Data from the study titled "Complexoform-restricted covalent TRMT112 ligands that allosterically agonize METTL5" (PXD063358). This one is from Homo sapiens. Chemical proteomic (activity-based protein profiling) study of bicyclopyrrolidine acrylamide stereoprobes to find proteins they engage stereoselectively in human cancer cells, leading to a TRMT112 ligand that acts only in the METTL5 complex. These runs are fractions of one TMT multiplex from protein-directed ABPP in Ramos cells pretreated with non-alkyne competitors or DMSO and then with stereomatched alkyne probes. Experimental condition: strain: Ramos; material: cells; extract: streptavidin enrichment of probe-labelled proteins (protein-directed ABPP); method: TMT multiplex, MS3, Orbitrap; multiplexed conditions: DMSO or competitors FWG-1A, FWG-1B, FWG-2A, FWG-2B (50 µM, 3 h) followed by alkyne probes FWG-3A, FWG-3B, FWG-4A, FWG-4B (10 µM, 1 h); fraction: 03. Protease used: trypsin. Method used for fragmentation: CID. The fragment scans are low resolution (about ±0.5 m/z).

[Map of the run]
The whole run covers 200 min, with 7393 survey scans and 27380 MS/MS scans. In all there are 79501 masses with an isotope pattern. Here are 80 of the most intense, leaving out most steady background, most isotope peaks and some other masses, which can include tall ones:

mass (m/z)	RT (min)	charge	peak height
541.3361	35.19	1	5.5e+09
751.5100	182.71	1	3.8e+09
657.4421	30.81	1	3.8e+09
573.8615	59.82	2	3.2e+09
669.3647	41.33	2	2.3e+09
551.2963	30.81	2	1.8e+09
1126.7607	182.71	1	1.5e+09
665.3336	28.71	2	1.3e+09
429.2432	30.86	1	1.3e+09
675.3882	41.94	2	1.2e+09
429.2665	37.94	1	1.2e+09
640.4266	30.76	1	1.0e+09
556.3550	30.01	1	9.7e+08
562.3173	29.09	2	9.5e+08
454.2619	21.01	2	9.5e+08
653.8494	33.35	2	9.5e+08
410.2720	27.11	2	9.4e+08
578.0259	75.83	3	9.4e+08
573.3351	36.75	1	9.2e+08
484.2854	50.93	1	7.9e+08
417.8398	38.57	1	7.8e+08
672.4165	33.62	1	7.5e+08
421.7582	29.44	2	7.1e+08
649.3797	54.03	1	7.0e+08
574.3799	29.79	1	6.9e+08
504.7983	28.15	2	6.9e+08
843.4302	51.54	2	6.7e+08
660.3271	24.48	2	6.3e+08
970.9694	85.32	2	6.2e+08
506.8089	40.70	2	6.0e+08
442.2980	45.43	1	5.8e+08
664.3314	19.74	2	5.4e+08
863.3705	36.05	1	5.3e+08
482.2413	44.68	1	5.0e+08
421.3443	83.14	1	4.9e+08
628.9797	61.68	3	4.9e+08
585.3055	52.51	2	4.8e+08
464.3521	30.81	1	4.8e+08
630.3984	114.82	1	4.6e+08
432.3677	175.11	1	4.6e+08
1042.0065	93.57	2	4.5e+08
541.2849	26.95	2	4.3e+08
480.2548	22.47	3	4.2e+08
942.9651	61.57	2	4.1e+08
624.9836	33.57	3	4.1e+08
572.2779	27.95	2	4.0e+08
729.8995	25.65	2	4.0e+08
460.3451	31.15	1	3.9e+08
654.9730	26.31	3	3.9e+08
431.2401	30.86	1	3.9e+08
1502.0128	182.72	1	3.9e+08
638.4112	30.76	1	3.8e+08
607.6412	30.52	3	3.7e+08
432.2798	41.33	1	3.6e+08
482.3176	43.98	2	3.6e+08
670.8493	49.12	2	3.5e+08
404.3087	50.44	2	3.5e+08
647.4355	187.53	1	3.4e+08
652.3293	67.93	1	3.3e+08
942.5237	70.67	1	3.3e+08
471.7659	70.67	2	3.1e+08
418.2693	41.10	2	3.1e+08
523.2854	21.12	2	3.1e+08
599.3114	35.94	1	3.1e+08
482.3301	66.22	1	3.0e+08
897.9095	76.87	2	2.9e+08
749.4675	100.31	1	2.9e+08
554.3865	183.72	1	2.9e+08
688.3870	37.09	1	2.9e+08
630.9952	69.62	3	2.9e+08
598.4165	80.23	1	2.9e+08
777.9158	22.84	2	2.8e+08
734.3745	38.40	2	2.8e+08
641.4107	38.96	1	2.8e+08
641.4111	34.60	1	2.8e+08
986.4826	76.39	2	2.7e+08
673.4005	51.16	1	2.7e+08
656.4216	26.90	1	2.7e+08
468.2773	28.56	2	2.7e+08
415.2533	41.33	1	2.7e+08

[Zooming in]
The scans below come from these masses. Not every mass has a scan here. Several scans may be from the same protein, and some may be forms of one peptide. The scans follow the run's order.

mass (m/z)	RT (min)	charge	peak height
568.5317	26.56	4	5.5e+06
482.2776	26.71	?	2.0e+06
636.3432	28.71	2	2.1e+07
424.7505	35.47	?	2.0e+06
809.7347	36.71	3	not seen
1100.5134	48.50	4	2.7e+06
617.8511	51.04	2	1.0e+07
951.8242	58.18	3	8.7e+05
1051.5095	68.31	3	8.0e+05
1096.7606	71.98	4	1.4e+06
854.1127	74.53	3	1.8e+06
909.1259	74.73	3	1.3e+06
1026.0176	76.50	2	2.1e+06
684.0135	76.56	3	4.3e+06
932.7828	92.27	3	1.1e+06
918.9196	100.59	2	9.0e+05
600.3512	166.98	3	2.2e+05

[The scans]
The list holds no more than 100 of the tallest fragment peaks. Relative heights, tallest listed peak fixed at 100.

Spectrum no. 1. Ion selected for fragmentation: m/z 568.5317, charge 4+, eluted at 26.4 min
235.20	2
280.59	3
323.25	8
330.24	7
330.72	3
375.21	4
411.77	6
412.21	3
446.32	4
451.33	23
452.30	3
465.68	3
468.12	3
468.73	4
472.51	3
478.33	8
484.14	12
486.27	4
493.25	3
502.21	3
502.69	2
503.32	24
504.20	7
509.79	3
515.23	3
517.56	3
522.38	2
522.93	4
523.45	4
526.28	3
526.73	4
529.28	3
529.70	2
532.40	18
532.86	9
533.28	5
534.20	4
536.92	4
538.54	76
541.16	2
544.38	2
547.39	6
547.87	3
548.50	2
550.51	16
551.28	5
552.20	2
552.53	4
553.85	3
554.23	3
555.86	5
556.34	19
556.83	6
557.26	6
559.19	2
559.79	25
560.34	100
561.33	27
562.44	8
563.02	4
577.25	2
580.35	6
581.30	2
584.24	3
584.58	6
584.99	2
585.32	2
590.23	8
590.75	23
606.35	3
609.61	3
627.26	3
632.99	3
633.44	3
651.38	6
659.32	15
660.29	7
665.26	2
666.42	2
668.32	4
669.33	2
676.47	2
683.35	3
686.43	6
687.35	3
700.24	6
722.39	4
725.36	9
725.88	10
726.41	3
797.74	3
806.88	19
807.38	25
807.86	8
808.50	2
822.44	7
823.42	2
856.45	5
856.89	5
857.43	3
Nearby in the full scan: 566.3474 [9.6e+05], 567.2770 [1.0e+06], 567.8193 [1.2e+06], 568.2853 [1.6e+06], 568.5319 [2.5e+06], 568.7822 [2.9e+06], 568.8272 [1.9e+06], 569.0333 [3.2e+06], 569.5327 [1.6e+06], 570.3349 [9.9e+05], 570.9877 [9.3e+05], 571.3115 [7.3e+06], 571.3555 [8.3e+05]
Shortlist: unidentified

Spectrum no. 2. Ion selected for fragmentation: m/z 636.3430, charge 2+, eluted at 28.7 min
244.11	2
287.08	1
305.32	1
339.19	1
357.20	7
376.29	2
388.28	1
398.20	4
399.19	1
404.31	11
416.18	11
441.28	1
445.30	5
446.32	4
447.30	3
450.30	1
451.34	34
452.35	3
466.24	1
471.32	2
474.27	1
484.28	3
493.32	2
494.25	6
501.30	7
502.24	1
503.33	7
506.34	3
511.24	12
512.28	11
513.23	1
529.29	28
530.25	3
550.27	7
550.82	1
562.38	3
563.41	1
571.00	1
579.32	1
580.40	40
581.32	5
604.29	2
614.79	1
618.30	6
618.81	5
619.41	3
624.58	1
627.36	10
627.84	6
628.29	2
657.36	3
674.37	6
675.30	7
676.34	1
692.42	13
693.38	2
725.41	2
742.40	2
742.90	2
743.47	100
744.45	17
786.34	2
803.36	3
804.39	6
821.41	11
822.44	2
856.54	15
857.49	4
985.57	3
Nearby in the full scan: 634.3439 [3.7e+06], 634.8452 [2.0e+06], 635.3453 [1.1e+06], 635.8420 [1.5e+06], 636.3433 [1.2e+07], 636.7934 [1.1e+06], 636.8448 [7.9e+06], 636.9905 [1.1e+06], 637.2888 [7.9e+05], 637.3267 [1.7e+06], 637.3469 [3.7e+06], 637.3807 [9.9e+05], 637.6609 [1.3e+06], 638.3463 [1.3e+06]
Shortlist:
1. TANEIYEK[TMTpro] (0.99)
From: ORC ubiquitin ligase 1 (OBI1, Q5W0B1)
Fragment annotation:
743.47  y3
580.40  y2
451.34  y1
529.29  b5
744.45  y3 iso1
856.54  y4
692.42  b6
511.24  b5-H2O
821.41  b7
416.18  b4
627.36  precursor-H2O++
675.30  b6-NH3
501.30  a5
804.39  b7-NH3
674.37  b6-H2O
581.32  y2 iso1
398.20  b4-H2O
857.49  y4 iso1
803.36  b7-H2O
562.38  y2-H2O
530.25  b5 iso1
452.35  y1 iso1
985.57  y5
693.38  b6 iso1
822.44  b7 iso1
676.34  b6-NH3 iso1

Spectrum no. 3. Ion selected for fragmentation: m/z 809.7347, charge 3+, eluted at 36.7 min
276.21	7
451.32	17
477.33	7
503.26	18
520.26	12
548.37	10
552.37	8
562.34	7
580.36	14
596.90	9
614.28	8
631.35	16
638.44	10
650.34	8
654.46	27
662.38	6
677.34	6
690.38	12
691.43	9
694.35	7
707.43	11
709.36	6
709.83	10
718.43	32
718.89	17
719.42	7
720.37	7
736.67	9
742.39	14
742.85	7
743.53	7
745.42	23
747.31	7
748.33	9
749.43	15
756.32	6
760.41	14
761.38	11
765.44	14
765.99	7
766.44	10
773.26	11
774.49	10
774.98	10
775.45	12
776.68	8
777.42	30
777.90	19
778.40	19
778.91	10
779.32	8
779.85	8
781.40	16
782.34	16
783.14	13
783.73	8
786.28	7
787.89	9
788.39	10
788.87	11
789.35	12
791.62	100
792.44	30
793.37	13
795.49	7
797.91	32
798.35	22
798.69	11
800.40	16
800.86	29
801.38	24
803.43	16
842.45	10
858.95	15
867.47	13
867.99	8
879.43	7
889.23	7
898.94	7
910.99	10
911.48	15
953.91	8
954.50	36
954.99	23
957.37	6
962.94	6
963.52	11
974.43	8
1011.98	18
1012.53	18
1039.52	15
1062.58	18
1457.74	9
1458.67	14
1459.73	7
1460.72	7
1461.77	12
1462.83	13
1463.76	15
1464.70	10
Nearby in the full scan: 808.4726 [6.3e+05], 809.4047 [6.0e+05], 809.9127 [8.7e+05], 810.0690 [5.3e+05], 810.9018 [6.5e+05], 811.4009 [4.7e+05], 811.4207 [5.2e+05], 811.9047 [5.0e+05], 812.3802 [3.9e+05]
Shortlist:
1. SDTTDSSQGLQDK[TMTpro]EQNLTR (0.99)
From: Zinc finger C3H1 domain-containing protein (ZFC3H1, O60293)
Fragment annotation:
954.50  y14++
718.43  y9++
654.46  y8++
1062.58  y16++
503.26  y4
1011.98  y15++
631.35  y5
803.43  y11++
911.48  y13++
760.41  y6
742.39  y6-H2O or y17+++
867.47  y12++
520.26  b5
774.98  y10++
596.90  y7++
614.28  y5-NH3
974.43  b10-H2O
765.99  y10-H2O++
898.94  b14++
879.43  b9
694.35  b7
962.94  b15++

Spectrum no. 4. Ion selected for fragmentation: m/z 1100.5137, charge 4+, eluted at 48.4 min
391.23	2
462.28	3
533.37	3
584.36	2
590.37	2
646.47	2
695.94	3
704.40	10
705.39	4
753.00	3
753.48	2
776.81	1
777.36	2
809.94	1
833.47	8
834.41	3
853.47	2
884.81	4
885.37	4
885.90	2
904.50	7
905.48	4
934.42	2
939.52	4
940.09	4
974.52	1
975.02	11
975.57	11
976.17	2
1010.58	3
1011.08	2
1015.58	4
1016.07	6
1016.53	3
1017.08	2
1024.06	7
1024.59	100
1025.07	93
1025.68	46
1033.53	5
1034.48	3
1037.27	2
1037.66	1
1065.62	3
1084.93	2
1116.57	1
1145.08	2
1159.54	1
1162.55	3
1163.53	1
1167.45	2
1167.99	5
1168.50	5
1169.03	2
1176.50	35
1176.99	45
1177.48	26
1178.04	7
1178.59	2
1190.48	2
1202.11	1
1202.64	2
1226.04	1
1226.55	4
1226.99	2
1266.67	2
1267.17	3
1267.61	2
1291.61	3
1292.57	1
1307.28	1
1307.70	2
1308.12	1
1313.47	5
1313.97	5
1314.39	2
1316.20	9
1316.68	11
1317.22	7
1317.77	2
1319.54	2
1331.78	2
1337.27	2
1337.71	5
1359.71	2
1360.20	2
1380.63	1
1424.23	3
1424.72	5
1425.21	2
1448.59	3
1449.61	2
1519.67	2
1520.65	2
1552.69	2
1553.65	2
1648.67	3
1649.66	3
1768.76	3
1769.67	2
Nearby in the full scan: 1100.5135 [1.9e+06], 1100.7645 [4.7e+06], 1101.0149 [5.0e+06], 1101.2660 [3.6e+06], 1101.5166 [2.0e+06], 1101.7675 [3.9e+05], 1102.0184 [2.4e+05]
Shortlist:
1. [TMTpro]-AK[TMTpro]QEPEVNGGSGDAVPSGNEVSENM[Oxidation]EEEAENQAESR (0.99)
From: Nuclear autoantigenic sperm protein (NASP, P49321)
Fragment annotation:
1024.59  b15++
1176.50  y21++
975.02  b14++
704.40  y6
1316.20  b21++
833.47  y7
904.50  y8
1033.53  y9
705.39  y6 iso1
939.52  b13++
905.48  y8 iso1
1424.23  b23++
462.28  y4
1034.48  y9 iso1
1162.55  y10
834.41  y7 iso1
695.94  b7++
533.37  b4++
1291.61  y11
753.00  b8++
1768.76  y15
1065.62  b4
590.37  y5
1769.67  y15 iso1
1163.53  y10 iso1
1292.57  y11 iso1

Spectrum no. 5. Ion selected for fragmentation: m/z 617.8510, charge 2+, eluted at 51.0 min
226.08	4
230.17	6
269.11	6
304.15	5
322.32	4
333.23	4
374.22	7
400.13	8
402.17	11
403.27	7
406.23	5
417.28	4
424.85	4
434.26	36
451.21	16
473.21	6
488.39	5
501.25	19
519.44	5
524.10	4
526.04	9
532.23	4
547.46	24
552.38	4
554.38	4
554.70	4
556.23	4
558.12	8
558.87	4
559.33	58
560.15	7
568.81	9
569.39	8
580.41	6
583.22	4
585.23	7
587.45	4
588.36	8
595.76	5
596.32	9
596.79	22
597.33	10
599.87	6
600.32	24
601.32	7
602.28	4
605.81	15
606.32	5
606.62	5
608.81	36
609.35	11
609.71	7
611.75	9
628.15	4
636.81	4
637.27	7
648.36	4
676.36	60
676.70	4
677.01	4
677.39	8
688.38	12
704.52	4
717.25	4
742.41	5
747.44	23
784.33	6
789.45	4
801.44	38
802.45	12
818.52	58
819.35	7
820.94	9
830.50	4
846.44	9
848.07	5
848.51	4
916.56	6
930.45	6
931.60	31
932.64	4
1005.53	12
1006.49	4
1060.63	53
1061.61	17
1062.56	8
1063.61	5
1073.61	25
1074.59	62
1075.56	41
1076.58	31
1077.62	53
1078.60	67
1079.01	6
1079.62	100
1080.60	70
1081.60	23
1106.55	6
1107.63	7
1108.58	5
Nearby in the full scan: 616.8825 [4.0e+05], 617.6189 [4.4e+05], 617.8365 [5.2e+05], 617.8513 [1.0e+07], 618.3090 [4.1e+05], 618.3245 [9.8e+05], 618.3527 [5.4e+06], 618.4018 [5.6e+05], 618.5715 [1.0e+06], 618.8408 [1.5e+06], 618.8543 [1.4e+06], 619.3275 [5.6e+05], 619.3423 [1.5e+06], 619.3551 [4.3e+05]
Shortlist:
1. [TMTpro]-EIEAAIER (0.99)
From: Transcription factor RelB (RELB, Q01201)
Fragment annotation:
676.36  b3
559.33  y5
818.52  b5
1060.63  b7
801.44  y7
608.81  precursor-H2O++
434.26  b1
931.60  b6
547.46  b2
747.44  b4
1061.61  b7 iso1
802.45  y7 iso1
688.38  y6
819.35  b5 iso1
560.15  y5 iso1
304.15  y2
519.44  a2
488.39  y4
406.23  a1
932.64  b6 iso1
648.36  a3
417.28  y3

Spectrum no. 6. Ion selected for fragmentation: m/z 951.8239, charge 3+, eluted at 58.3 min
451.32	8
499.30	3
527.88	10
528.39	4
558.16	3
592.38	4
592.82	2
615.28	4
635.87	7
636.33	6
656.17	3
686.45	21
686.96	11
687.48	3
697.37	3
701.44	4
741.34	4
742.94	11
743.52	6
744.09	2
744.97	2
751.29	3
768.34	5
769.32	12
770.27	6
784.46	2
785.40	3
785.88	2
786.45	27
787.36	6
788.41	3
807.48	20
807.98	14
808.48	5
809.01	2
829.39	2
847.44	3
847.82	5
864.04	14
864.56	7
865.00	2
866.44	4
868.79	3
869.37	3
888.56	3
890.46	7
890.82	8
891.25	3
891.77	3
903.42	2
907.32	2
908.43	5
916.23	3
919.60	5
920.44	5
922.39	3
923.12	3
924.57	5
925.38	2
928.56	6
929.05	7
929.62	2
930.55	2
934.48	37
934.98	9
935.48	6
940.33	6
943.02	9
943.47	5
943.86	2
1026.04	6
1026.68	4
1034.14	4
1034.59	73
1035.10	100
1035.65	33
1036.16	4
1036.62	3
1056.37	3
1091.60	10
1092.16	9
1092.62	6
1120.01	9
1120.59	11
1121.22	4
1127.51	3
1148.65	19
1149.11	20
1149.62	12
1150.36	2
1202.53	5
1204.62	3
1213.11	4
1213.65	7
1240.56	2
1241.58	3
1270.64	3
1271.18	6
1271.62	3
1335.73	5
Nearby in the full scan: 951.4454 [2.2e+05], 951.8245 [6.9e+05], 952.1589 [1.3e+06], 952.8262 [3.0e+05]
Shortlist:
1. AIEDEGGNPDEIEITSEGNK[TMTpro]K[TMTpro] (0.99)
From: Scaffold attachment factor B1 (SAFB, Q15424)
Fragment annotation:
1034.59  y13++
786.45  b8
686.45  y7++
1149.11  y16++
807.48  y9++
864.04  y10++
769.32  b8-NH3
1120.59  y15++
742.94  y8++
1091.60  y14++
527.88  y4++
451.32  y1
787.36  b8 iso1
770.27  b8-NH3 iso1
615.28  b6
1127.51  b11
558.16  b5
1240.56  b12

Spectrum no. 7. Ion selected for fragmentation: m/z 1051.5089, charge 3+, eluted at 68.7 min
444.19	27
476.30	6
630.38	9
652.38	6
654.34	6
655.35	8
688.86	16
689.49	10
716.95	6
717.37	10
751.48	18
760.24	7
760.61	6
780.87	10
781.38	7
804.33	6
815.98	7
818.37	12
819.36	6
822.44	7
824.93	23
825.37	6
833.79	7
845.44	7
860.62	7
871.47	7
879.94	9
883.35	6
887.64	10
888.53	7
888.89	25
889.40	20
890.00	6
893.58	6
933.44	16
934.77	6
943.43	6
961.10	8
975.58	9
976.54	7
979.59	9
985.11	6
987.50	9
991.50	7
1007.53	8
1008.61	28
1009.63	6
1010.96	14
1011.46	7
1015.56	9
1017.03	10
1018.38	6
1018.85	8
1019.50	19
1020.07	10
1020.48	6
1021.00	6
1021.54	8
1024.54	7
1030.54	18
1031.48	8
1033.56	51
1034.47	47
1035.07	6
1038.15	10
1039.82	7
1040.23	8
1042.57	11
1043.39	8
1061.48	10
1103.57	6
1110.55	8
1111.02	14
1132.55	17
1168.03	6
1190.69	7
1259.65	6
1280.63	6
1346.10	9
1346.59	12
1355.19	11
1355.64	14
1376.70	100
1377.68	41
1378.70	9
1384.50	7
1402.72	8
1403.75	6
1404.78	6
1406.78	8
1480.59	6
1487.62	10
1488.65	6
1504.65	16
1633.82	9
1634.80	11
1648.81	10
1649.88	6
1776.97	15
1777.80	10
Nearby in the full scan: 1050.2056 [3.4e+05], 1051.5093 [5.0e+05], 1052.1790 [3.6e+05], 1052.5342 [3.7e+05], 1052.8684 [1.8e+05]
Shortlist:
1. SEPVK[TMTpro]EESSELEQPFAQDTSSVGPDR (0.99)
From: Scaffold attachment factor B1 (SAFB, Q15424) (or a close relative)
Fragment annotation:
1376.70  y13
1377.68  y13 iso1
444.19  y4
888.89  b13++
824.93  b12++
1132.55  y11
1504.65  y14
933.44  y9
688.86  y13++
1776.97  b13
1355.64  b22++
1111.02  b17++
1010.96  b15++
818.37  y8
1634.80  y15 iso1
717.37  y7
1648.81  b12
1777.80  b13 iso1
1061.48  y10
1633.82  y15
630.38  y6
879.94  b13-H2O++
979.59  y24+++
1406.78  b10
1190.69  b8
845.44  b5
819.36  y8 iso1
1259.65  b9-H2O
1168.03  b18++
1649.88  b12 iso1
1103.57  b7

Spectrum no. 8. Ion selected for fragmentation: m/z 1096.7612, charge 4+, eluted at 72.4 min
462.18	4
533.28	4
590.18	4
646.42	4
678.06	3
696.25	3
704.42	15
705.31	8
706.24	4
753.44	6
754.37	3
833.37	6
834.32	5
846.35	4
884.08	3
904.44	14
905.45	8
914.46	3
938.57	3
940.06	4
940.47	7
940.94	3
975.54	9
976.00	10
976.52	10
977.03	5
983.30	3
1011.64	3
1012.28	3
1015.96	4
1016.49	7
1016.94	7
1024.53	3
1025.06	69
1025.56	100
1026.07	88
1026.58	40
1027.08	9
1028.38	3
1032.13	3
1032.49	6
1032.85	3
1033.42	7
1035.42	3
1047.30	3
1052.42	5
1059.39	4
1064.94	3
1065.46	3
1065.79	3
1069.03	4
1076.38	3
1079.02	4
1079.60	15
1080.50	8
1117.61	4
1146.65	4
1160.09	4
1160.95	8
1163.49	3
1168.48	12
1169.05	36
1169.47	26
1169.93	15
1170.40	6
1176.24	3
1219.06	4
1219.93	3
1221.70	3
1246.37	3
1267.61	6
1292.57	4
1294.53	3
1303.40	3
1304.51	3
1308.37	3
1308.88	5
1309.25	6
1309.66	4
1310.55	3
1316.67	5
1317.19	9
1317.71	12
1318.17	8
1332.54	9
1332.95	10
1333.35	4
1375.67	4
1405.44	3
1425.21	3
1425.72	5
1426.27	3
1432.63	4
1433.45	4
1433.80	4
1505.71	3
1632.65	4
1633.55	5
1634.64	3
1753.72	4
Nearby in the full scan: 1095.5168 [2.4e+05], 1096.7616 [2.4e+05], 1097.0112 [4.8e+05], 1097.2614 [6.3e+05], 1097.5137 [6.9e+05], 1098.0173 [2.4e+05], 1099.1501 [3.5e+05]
Compared with scan 4, the neutral mass is about 15.01 Da lighter. Recurring here: that scan's b15++, b21++, y4, y5, y6, y8 and y9.
Shortlist:
1. [TMTpro]-AK[TMTpro]QEPEVN[Deamidated]GGSGDAVPSGNEVSENMEEEAENQAESR (0.95)
From: Nuclear autoantigenic sperm protein (NASP, P49321)
Fragment annotation:
1025.06  b15++
704.42  y6
904.44  y8
1168.48  y21++
976.00  b14++
905.45  y8 iso1
705.31  y6 iso1
1033.42  y9
1316.67  b21++
590.18  y5
462.18  y4

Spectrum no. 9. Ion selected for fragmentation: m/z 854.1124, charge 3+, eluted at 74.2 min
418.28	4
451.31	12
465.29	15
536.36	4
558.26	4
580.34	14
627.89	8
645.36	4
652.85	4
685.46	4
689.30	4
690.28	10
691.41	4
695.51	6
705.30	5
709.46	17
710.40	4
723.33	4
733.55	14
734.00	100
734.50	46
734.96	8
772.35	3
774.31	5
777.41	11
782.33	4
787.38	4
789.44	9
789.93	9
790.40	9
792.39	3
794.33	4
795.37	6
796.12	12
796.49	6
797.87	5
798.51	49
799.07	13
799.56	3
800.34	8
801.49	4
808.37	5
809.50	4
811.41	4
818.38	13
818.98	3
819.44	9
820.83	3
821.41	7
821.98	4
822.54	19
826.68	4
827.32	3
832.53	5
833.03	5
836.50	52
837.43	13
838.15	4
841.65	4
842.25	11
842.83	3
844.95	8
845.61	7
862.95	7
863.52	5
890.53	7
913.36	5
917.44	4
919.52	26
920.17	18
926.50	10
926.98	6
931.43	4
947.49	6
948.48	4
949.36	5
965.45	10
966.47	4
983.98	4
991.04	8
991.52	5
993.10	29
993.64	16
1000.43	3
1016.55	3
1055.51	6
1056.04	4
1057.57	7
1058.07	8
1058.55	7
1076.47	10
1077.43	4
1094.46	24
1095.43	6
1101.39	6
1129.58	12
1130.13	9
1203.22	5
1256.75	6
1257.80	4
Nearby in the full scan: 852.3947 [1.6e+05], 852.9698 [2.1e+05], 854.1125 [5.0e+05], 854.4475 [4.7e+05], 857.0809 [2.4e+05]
Shortlist:
1. SSQGSEFLEEPDK[TMTpro]LEEK[TMTpro] (0.99)
From: ORC ubiquitin ligase 1 (OBI1, Q5W0B1)
Fragment annotation:
734.00  y7++
836.50  b8
798.51  y8++
993.10  y11++
919.52  y10++
1094.46  b10
822.54  y4
709.46  y3
580.34  y2
837.43  b8 iso1
818.38  b8-H2O
451.31  y1
796.12  y15+++
1129.58  y14++
1076.47  b10-H2O
926.50  b14++
965.45  b9
789.44  y8-H2O++
991.04  b15++
1057.57  y12++
1095.43  b10 iso1
1055.51  b16++
705.30  b7-H2O
723.33  b7
710.40  y3 iso1
966.47  b9 iso1
558.26  b6-H2O

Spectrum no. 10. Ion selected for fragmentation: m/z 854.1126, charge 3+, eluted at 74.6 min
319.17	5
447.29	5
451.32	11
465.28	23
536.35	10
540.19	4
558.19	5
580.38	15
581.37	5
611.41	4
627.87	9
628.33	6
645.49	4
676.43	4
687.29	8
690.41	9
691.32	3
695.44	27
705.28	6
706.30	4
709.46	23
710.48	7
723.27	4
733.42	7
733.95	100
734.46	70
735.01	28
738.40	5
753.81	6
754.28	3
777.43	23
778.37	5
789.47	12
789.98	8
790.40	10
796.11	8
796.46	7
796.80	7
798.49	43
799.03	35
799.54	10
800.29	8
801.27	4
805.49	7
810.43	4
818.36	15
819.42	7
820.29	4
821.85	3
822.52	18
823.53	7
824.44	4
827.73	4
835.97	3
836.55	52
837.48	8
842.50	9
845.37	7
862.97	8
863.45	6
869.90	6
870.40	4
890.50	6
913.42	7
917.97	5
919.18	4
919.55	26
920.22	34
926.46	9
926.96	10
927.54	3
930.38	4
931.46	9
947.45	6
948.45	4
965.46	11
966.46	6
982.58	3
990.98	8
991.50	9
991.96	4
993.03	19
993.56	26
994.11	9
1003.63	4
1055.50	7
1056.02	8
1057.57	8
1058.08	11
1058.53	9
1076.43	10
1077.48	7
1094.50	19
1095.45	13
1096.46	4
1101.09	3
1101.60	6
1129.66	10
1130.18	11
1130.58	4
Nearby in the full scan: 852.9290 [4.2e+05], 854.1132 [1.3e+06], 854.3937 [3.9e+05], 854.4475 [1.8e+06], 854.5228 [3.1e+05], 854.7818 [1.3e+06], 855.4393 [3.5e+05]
Same precursor as scan 9 and at about the same time. Shared peaks include scan 9's y3, y4, y7++, y8++, y10++, y11++, y12++ and y14++.
Shortlist:
1. SSQGSEFLEEPDK[TMTpro]LEEK[TMTpro] (0.99)
From: ORC ubiquitin ligase 1 (OBI1, Q5W0B1)
Fragment annotation:
733.95  y7++
836.55  b8
798.49  y8++
919.55  y10++
709.46  y3
993.03  y11++
1094.50  b10
822.52  y4
580.38  y2
818.36  b8-H2O
1095.45  b10 iso1
451.32  y1
965.46  b9
926.96  b14++
1129.66  y14++
862.97  y9++
837.48  b8 iso1
990.98  b15++
1057.57  y12++
823.53  y4 iso1
1055.50  b16++
805.49  y4-NH3
710.48  y3 iso1
966.46  b9 iso1
705.28  b7-H2O
947.45  b9-H2O
581.37  y2 iso1
447.29  b5
723.27  b7
1101.09  y13++

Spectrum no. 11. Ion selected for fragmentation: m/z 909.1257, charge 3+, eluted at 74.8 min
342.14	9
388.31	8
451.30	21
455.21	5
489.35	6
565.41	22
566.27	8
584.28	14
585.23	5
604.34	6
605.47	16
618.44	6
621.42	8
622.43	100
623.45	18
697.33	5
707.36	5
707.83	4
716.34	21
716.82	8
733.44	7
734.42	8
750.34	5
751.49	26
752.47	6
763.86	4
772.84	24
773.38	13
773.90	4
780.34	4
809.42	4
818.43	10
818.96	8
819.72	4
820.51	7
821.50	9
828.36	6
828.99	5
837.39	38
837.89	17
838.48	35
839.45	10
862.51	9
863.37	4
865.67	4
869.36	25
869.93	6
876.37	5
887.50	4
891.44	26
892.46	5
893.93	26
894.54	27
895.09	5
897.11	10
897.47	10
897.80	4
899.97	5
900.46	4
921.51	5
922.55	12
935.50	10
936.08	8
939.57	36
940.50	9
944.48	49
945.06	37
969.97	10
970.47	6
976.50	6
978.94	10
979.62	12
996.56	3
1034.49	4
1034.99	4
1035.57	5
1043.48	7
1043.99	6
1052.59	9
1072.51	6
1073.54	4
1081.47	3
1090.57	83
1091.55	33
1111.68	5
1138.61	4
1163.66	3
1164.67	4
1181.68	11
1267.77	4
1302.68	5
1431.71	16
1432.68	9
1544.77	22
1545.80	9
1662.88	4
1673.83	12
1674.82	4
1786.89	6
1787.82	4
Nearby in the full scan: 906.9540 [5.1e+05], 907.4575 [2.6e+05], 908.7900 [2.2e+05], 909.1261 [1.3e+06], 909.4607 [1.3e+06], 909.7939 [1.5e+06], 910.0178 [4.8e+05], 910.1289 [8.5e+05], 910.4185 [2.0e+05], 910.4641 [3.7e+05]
Shortlist:
1. [TMTpro]-AIEDEGGNPDEIEITSEGNK[TMTpro] (0.99)
From: Scaffold attachment factor B1 (SAFB, Q15424)
Fragment annotation:
622.43  y3
1090.57  b8
944.48  b15++
837.39  b13++
939.57  y6
838.48  y5
1091.55  b8 iso1
893.93  b14++
751.49  y4
772.84  b12++
565.41  y2
1544.77  b12
451.30  y1
716.34  b11++
623.45  y3 iso1
1431.71  b11
605.47  y3-NH3
922.55  y6-NH3
1673.83  b13
1181.68  y8
935.50  b15-H2O++
818.43  y12++
978.94  b16-H2O++
839.45  y5 iso1
1432.68  b11 iso1
940.50  y6 iso1
1052.59  y7
821.50  y5-NH3
862.51  b5
1545.80  b12 iso1
734.42  y4-NH3
566.27  y2 iso1
1043.48  b17-H2O++
820.51  y5-H2O
618.44  b3
976.50  b7
1786.89  b14
752.47  y4 iso1
489.35  b2
1302.68  b10
1035.57  y7-NH3
707.36  b11-H2O++
921.51  y6-H2O
863.37  b5 iso1
1164.67  y8-NH3
1674.82  b13 iso1
1787.82  b14 iso1
809.42  y12-H2O++
1163.66  y8-H2O

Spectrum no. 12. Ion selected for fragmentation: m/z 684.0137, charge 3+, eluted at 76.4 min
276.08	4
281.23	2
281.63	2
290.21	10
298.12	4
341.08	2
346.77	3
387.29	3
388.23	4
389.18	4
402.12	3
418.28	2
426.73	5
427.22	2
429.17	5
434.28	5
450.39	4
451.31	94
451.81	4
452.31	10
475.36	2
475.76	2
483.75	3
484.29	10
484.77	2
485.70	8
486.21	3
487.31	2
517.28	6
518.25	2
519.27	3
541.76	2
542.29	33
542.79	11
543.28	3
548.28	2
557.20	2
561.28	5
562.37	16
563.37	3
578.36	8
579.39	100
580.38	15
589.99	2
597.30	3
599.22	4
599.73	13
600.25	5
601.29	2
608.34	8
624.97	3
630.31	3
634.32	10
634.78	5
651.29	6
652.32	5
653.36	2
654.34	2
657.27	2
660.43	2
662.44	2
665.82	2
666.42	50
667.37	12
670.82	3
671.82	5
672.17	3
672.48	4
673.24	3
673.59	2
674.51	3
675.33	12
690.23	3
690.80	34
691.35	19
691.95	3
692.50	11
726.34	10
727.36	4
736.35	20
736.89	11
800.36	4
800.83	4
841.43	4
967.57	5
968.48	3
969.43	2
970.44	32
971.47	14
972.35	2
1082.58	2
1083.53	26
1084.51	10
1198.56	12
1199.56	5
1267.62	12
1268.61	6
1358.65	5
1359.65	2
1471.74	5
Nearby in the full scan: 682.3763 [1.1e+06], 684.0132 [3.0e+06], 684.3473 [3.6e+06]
Shortlist:
1. [TMTpro]-EYEDEIDC[Carbamidomethyl]LQK[TMTpro] (0.99)
From: ORC ubiquitin ligase 1 (OBI1, Q5W0B1)
Fragment annotation:
579.39  y2
451.31  y1
542.29  b6++
970.44  b5
1083.53  b6
736.35  b9++
562.37  y2-NH3
580.38  y2 iso1
971.47  b5 iso1
599.73  b7++
1198.56  b7
692.50  y3
484.29  y5++
290.21  y2++
1084.51  b6 iso1
726.34  b3
485.70  b5++
1358.65  b8
967.57  y5
426.73  y4++
1199.56  b7 iso1
1471.74  b9
841.43  b4
563.37  y2-NH3 iso1
597.30  b2
968.48  y5 iso1
346.77  y3++
674.51  y3-H2O
1359.65  b8 iso1

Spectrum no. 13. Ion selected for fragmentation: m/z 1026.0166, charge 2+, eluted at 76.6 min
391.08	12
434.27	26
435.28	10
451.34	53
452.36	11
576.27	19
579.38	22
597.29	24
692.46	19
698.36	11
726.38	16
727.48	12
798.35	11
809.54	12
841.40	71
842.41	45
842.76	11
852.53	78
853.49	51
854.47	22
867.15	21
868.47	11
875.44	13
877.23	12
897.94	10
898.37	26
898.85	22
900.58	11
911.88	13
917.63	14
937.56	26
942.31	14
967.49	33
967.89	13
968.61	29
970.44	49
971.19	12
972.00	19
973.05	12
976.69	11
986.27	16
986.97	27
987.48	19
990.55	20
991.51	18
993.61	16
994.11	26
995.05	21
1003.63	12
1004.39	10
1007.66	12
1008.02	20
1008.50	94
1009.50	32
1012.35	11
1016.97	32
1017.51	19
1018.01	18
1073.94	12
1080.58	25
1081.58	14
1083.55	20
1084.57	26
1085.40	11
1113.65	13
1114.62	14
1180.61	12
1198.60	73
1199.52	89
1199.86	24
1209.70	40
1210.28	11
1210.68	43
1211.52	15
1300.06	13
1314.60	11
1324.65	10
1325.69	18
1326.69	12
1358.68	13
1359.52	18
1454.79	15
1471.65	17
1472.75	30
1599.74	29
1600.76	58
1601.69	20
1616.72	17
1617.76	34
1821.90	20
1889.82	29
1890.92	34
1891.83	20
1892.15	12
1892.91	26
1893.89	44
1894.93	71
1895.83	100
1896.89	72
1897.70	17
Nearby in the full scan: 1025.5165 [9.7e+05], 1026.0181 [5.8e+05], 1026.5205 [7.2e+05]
Shortlist:
1. [TMTpro]-EYEDEIDC[Carbamidomethyl]LQK[TMTpro] picked at isotope +1 (0.99)
From: ORC ubiquitin ligase 1 (OBI1, Q5W0B1)
Fragment annotation:
852.53  y4
1198.60  b7
841.40  b4
451.34  y1
853.49  y4 iso1
970.44  b5
842.41  b4 iso1
1209.70  y7
967.49  y5
1016.97  precursor-H2O++
1599.74  b10
434.27  b1
1080.58  y6
597.29  b2
579.38  y2 or b2-H2O
1083.55  b6
692.46  y3
1471.65  b9
1616.72  y10
726.38  b3
1081.58  y6 iso1
1358.68  b8
1180.61  b7-H2O
698.36  a3
452.36  y1 iso1
435.28  b1 iso1
1324.65  y8

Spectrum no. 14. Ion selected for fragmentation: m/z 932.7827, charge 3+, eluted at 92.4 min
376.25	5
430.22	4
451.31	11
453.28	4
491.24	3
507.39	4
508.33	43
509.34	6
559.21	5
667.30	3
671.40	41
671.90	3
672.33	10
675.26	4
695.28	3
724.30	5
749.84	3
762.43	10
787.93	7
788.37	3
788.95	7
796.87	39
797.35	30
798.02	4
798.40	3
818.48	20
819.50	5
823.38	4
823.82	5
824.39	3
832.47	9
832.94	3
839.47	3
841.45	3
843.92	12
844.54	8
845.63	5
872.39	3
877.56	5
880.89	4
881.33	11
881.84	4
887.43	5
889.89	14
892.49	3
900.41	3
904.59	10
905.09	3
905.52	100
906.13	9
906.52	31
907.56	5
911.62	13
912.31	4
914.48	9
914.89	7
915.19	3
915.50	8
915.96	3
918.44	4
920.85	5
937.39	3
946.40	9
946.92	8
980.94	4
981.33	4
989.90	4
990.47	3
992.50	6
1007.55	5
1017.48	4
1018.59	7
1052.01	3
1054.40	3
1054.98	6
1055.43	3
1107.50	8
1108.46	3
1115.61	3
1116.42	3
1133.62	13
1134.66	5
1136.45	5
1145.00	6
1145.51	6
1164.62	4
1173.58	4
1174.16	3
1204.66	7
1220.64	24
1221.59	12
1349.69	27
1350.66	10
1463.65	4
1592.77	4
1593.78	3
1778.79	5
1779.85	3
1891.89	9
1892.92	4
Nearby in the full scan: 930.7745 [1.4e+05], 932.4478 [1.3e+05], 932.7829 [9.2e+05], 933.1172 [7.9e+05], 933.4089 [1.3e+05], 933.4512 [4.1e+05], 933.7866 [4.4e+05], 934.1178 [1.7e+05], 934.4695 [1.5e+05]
Shortlist:
1. [TMTpro]-ADTGLDDDIENEADISM[Oxidation]YGK[TMTpro] (0.99)
From: Kinesin-like protein KIF20A (KIF20A, O95235)
Fragment annotation:
905.52  y5
508.33  y2
671.40  y3
796.87  b12++
1349.69  b10
1220.64  b9
818.48  y4
889.89  b14++
1133.62  y7
1221.59  b9 iso1
451.31  y1
881.33  b14-H2O++ or b14-NH3++
1350.66  b10 iso1
762.43  b5
1891.89  b15
946.40  b15++
832.47  b13++
1107.50  b8
787.93  b12-H2O++
1204.66  y8
1018.59  y6
992.50  b7
509.34  y2 iso1
1778.79  b14
376.25  b1
1134.66  y7 iso1
877.56  b6
819.50  y4 iso1
1592.77  b12
1892.92  b15 iso1
1173.58  b19++
453.28  y5++
1463.65  b11
1593.78  b12 iso1
1779.85  b14 iso1
1115.61  y7-H2O
1108.46  b8 iso1

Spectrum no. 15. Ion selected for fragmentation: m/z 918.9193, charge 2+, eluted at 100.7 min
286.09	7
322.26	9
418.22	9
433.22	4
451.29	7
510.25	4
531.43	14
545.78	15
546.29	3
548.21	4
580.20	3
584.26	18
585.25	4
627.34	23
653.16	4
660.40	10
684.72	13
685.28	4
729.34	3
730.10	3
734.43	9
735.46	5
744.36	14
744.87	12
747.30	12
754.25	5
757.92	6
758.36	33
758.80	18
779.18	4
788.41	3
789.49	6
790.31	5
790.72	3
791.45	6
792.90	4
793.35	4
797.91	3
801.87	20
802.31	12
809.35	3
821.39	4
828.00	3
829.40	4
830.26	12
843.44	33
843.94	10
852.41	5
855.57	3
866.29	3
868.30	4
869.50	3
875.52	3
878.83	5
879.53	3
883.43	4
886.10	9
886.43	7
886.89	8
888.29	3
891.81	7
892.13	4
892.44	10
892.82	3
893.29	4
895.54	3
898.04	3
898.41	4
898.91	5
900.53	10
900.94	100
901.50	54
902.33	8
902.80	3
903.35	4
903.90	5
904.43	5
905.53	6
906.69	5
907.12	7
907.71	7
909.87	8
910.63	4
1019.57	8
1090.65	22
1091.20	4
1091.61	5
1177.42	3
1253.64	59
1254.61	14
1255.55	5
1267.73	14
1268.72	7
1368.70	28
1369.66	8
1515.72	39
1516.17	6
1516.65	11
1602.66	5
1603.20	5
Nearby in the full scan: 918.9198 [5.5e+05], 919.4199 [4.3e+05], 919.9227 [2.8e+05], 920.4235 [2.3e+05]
Shortlist:
1. [TMTpro]-IIEEDDAYDFSTD (0.99)
From: Guanine nucleotide-binding protein-like 3 (GNL3, Q9BVP2)
Fragment annotation:
1253.64  b8
1515.72  b10
1368.70  b9
1090.65  b7
584.26  y5
1254.61  b8 iso1
531.43  b2
747.30  y6
660.40  b3
322.26  y3
418.22  b1
1019.57  b6
909.87  precursor-H2O++
1369.66  b9 iso1
886.43  b5-H2O
451.29  y4-H2O
789.49  b4
904.43  b5
585.25  y5 iso1
1177.42  y10
729.34  y6-H2O

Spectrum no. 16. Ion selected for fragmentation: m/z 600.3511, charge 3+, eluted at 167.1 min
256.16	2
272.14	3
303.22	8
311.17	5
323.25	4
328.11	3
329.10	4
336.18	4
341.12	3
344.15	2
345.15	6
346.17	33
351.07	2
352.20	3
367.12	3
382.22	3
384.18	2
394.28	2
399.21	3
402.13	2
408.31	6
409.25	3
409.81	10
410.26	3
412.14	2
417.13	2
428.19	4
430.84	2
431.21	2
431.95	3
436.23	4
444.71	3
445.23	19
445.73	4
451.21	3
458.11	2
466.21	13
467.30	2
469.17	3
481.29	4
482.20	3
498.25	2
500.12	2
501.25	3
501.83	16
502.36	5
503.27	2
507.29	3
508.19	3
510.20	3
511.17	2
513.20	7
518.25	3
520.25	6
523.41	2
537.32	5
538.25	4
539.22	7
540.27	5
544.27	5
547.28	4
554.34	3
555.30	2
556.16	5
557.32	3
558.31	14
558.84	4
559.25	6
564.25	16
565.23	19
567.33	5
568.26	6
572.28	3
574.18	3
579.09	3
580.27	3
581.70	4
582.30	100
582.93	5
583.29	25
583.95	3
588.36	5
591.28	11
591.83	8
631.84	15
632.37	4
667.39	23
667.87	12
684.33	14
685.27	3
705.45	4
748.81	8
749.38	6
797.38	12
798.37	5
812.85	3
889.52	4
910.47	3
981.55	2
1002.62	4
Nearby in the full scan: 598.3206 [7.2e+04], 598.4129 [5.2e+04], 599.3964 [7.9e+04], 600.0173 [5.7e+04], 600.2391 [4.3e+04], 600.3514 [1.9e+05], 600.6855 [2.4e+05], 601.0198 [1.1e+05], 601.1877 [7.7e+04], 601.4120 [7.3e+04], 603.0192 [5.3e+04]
Shortlist:
1. [TMTpro]-TVSLLALIM[Oxidation]AYQR (0.90)
From: General transcription and DNA repair factor IIH helicase subunit XPD (ERCC2, P18074)
Fragment annotation:
445.23  b6++
501.83  b7++
564.25  a3
631.84  b9++
684.33  y5
558.31  b8++
466.21  y3
797.38  y6
667.87  b10++
409.81  b5++
303.22  y2
537.32  y4
798.37  y6 iso1
705.45  b4
1002.62  b7
889.52  b6
910.47  y7
685.27  y5 iso1
467.30  y3 iso1
981.55  y8

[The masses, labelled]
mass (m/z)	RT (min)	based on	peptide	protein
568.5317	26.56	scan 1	unknown	-
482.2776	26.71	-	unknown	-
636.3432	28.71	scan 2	TANEIYEK[TMTpro]	OBI1
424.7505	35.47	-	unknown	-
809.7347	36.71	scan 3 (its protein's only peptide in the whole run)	SDTTDSSQGLQDK[TMTpro]EQNLTR	ZFC3H1 (rests on one peptide)
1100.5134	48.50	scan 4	[TMTpro]-AK[TMTpro]QEPEVNGGSGDAVPSGNEVSENM[Oxidation]EEEAENQAESR	NASP
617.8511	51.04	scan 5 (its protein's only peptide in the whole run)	[TMTpro]-EIEAAIER	RELB (rests on one peptide)
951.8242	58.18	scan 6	AIEDEGGNPDEIEITSEGNK[TMTpro]K[TMTpro]	SAFB
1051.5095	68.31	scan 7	SEPVK[TMTpro]EESSELEQPFAQDTSSVGPDR	SAFB (or a close relative)
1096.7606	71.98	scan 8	[TMTpro]-AK[TMTpro]QEPEVN[Deamidated]GGSGDAVPSGNEVSENMEEEAENQAESR	NASP
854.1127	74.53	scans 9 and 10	SSQGSEFLEEPDK[TMTpro]LEEK[TMTpro]	OBI1
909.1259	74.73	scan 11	[TMTpro]-AIEDEGGNPDEIEITSEGNK[TMTpro]	SAFB
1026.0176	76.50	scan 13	[TMTpro]-EYEDEIDC[Carbamidomethyl]LQK[TMTpro] picked at isotope +1	OBI1
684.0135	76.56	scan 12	[TMTpro]-EYEDEIDC[Carbamidomethyl]LQK[TMTpro]	OBI1
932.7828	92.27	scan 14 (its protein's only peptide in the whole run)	[TMTpro]-ADTGLDDDIENEADISM[Oxidation]YGK[TMTpro]	KIF20A (rests on one peptide)
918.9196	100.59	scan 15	[TMTpro]-IIEEDDAYDFSTD	GNL3
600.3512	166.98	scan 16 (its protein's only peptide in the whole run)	[TMTpro]-TVSLLALIM[Oxidation]AYQR	ERCC2 (rests on one peptide)

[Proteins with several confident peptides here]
- Scans 2, 9, 10, 12 and 13: 3 peptides of ORC ubiquitin ligase 1 (OBI1, Q5W0B1). These scans cover residues 98-108, 166-173 and 570-586 of its 726 residues.
- Scans 6, 7 and 11: 3 peptides of Scaffold attachment factor B1 (SAFB, Q15424). These scans cover residues 64-84 and 227-252 of its 915 residues. 1 of the peptides could also come from a close relative.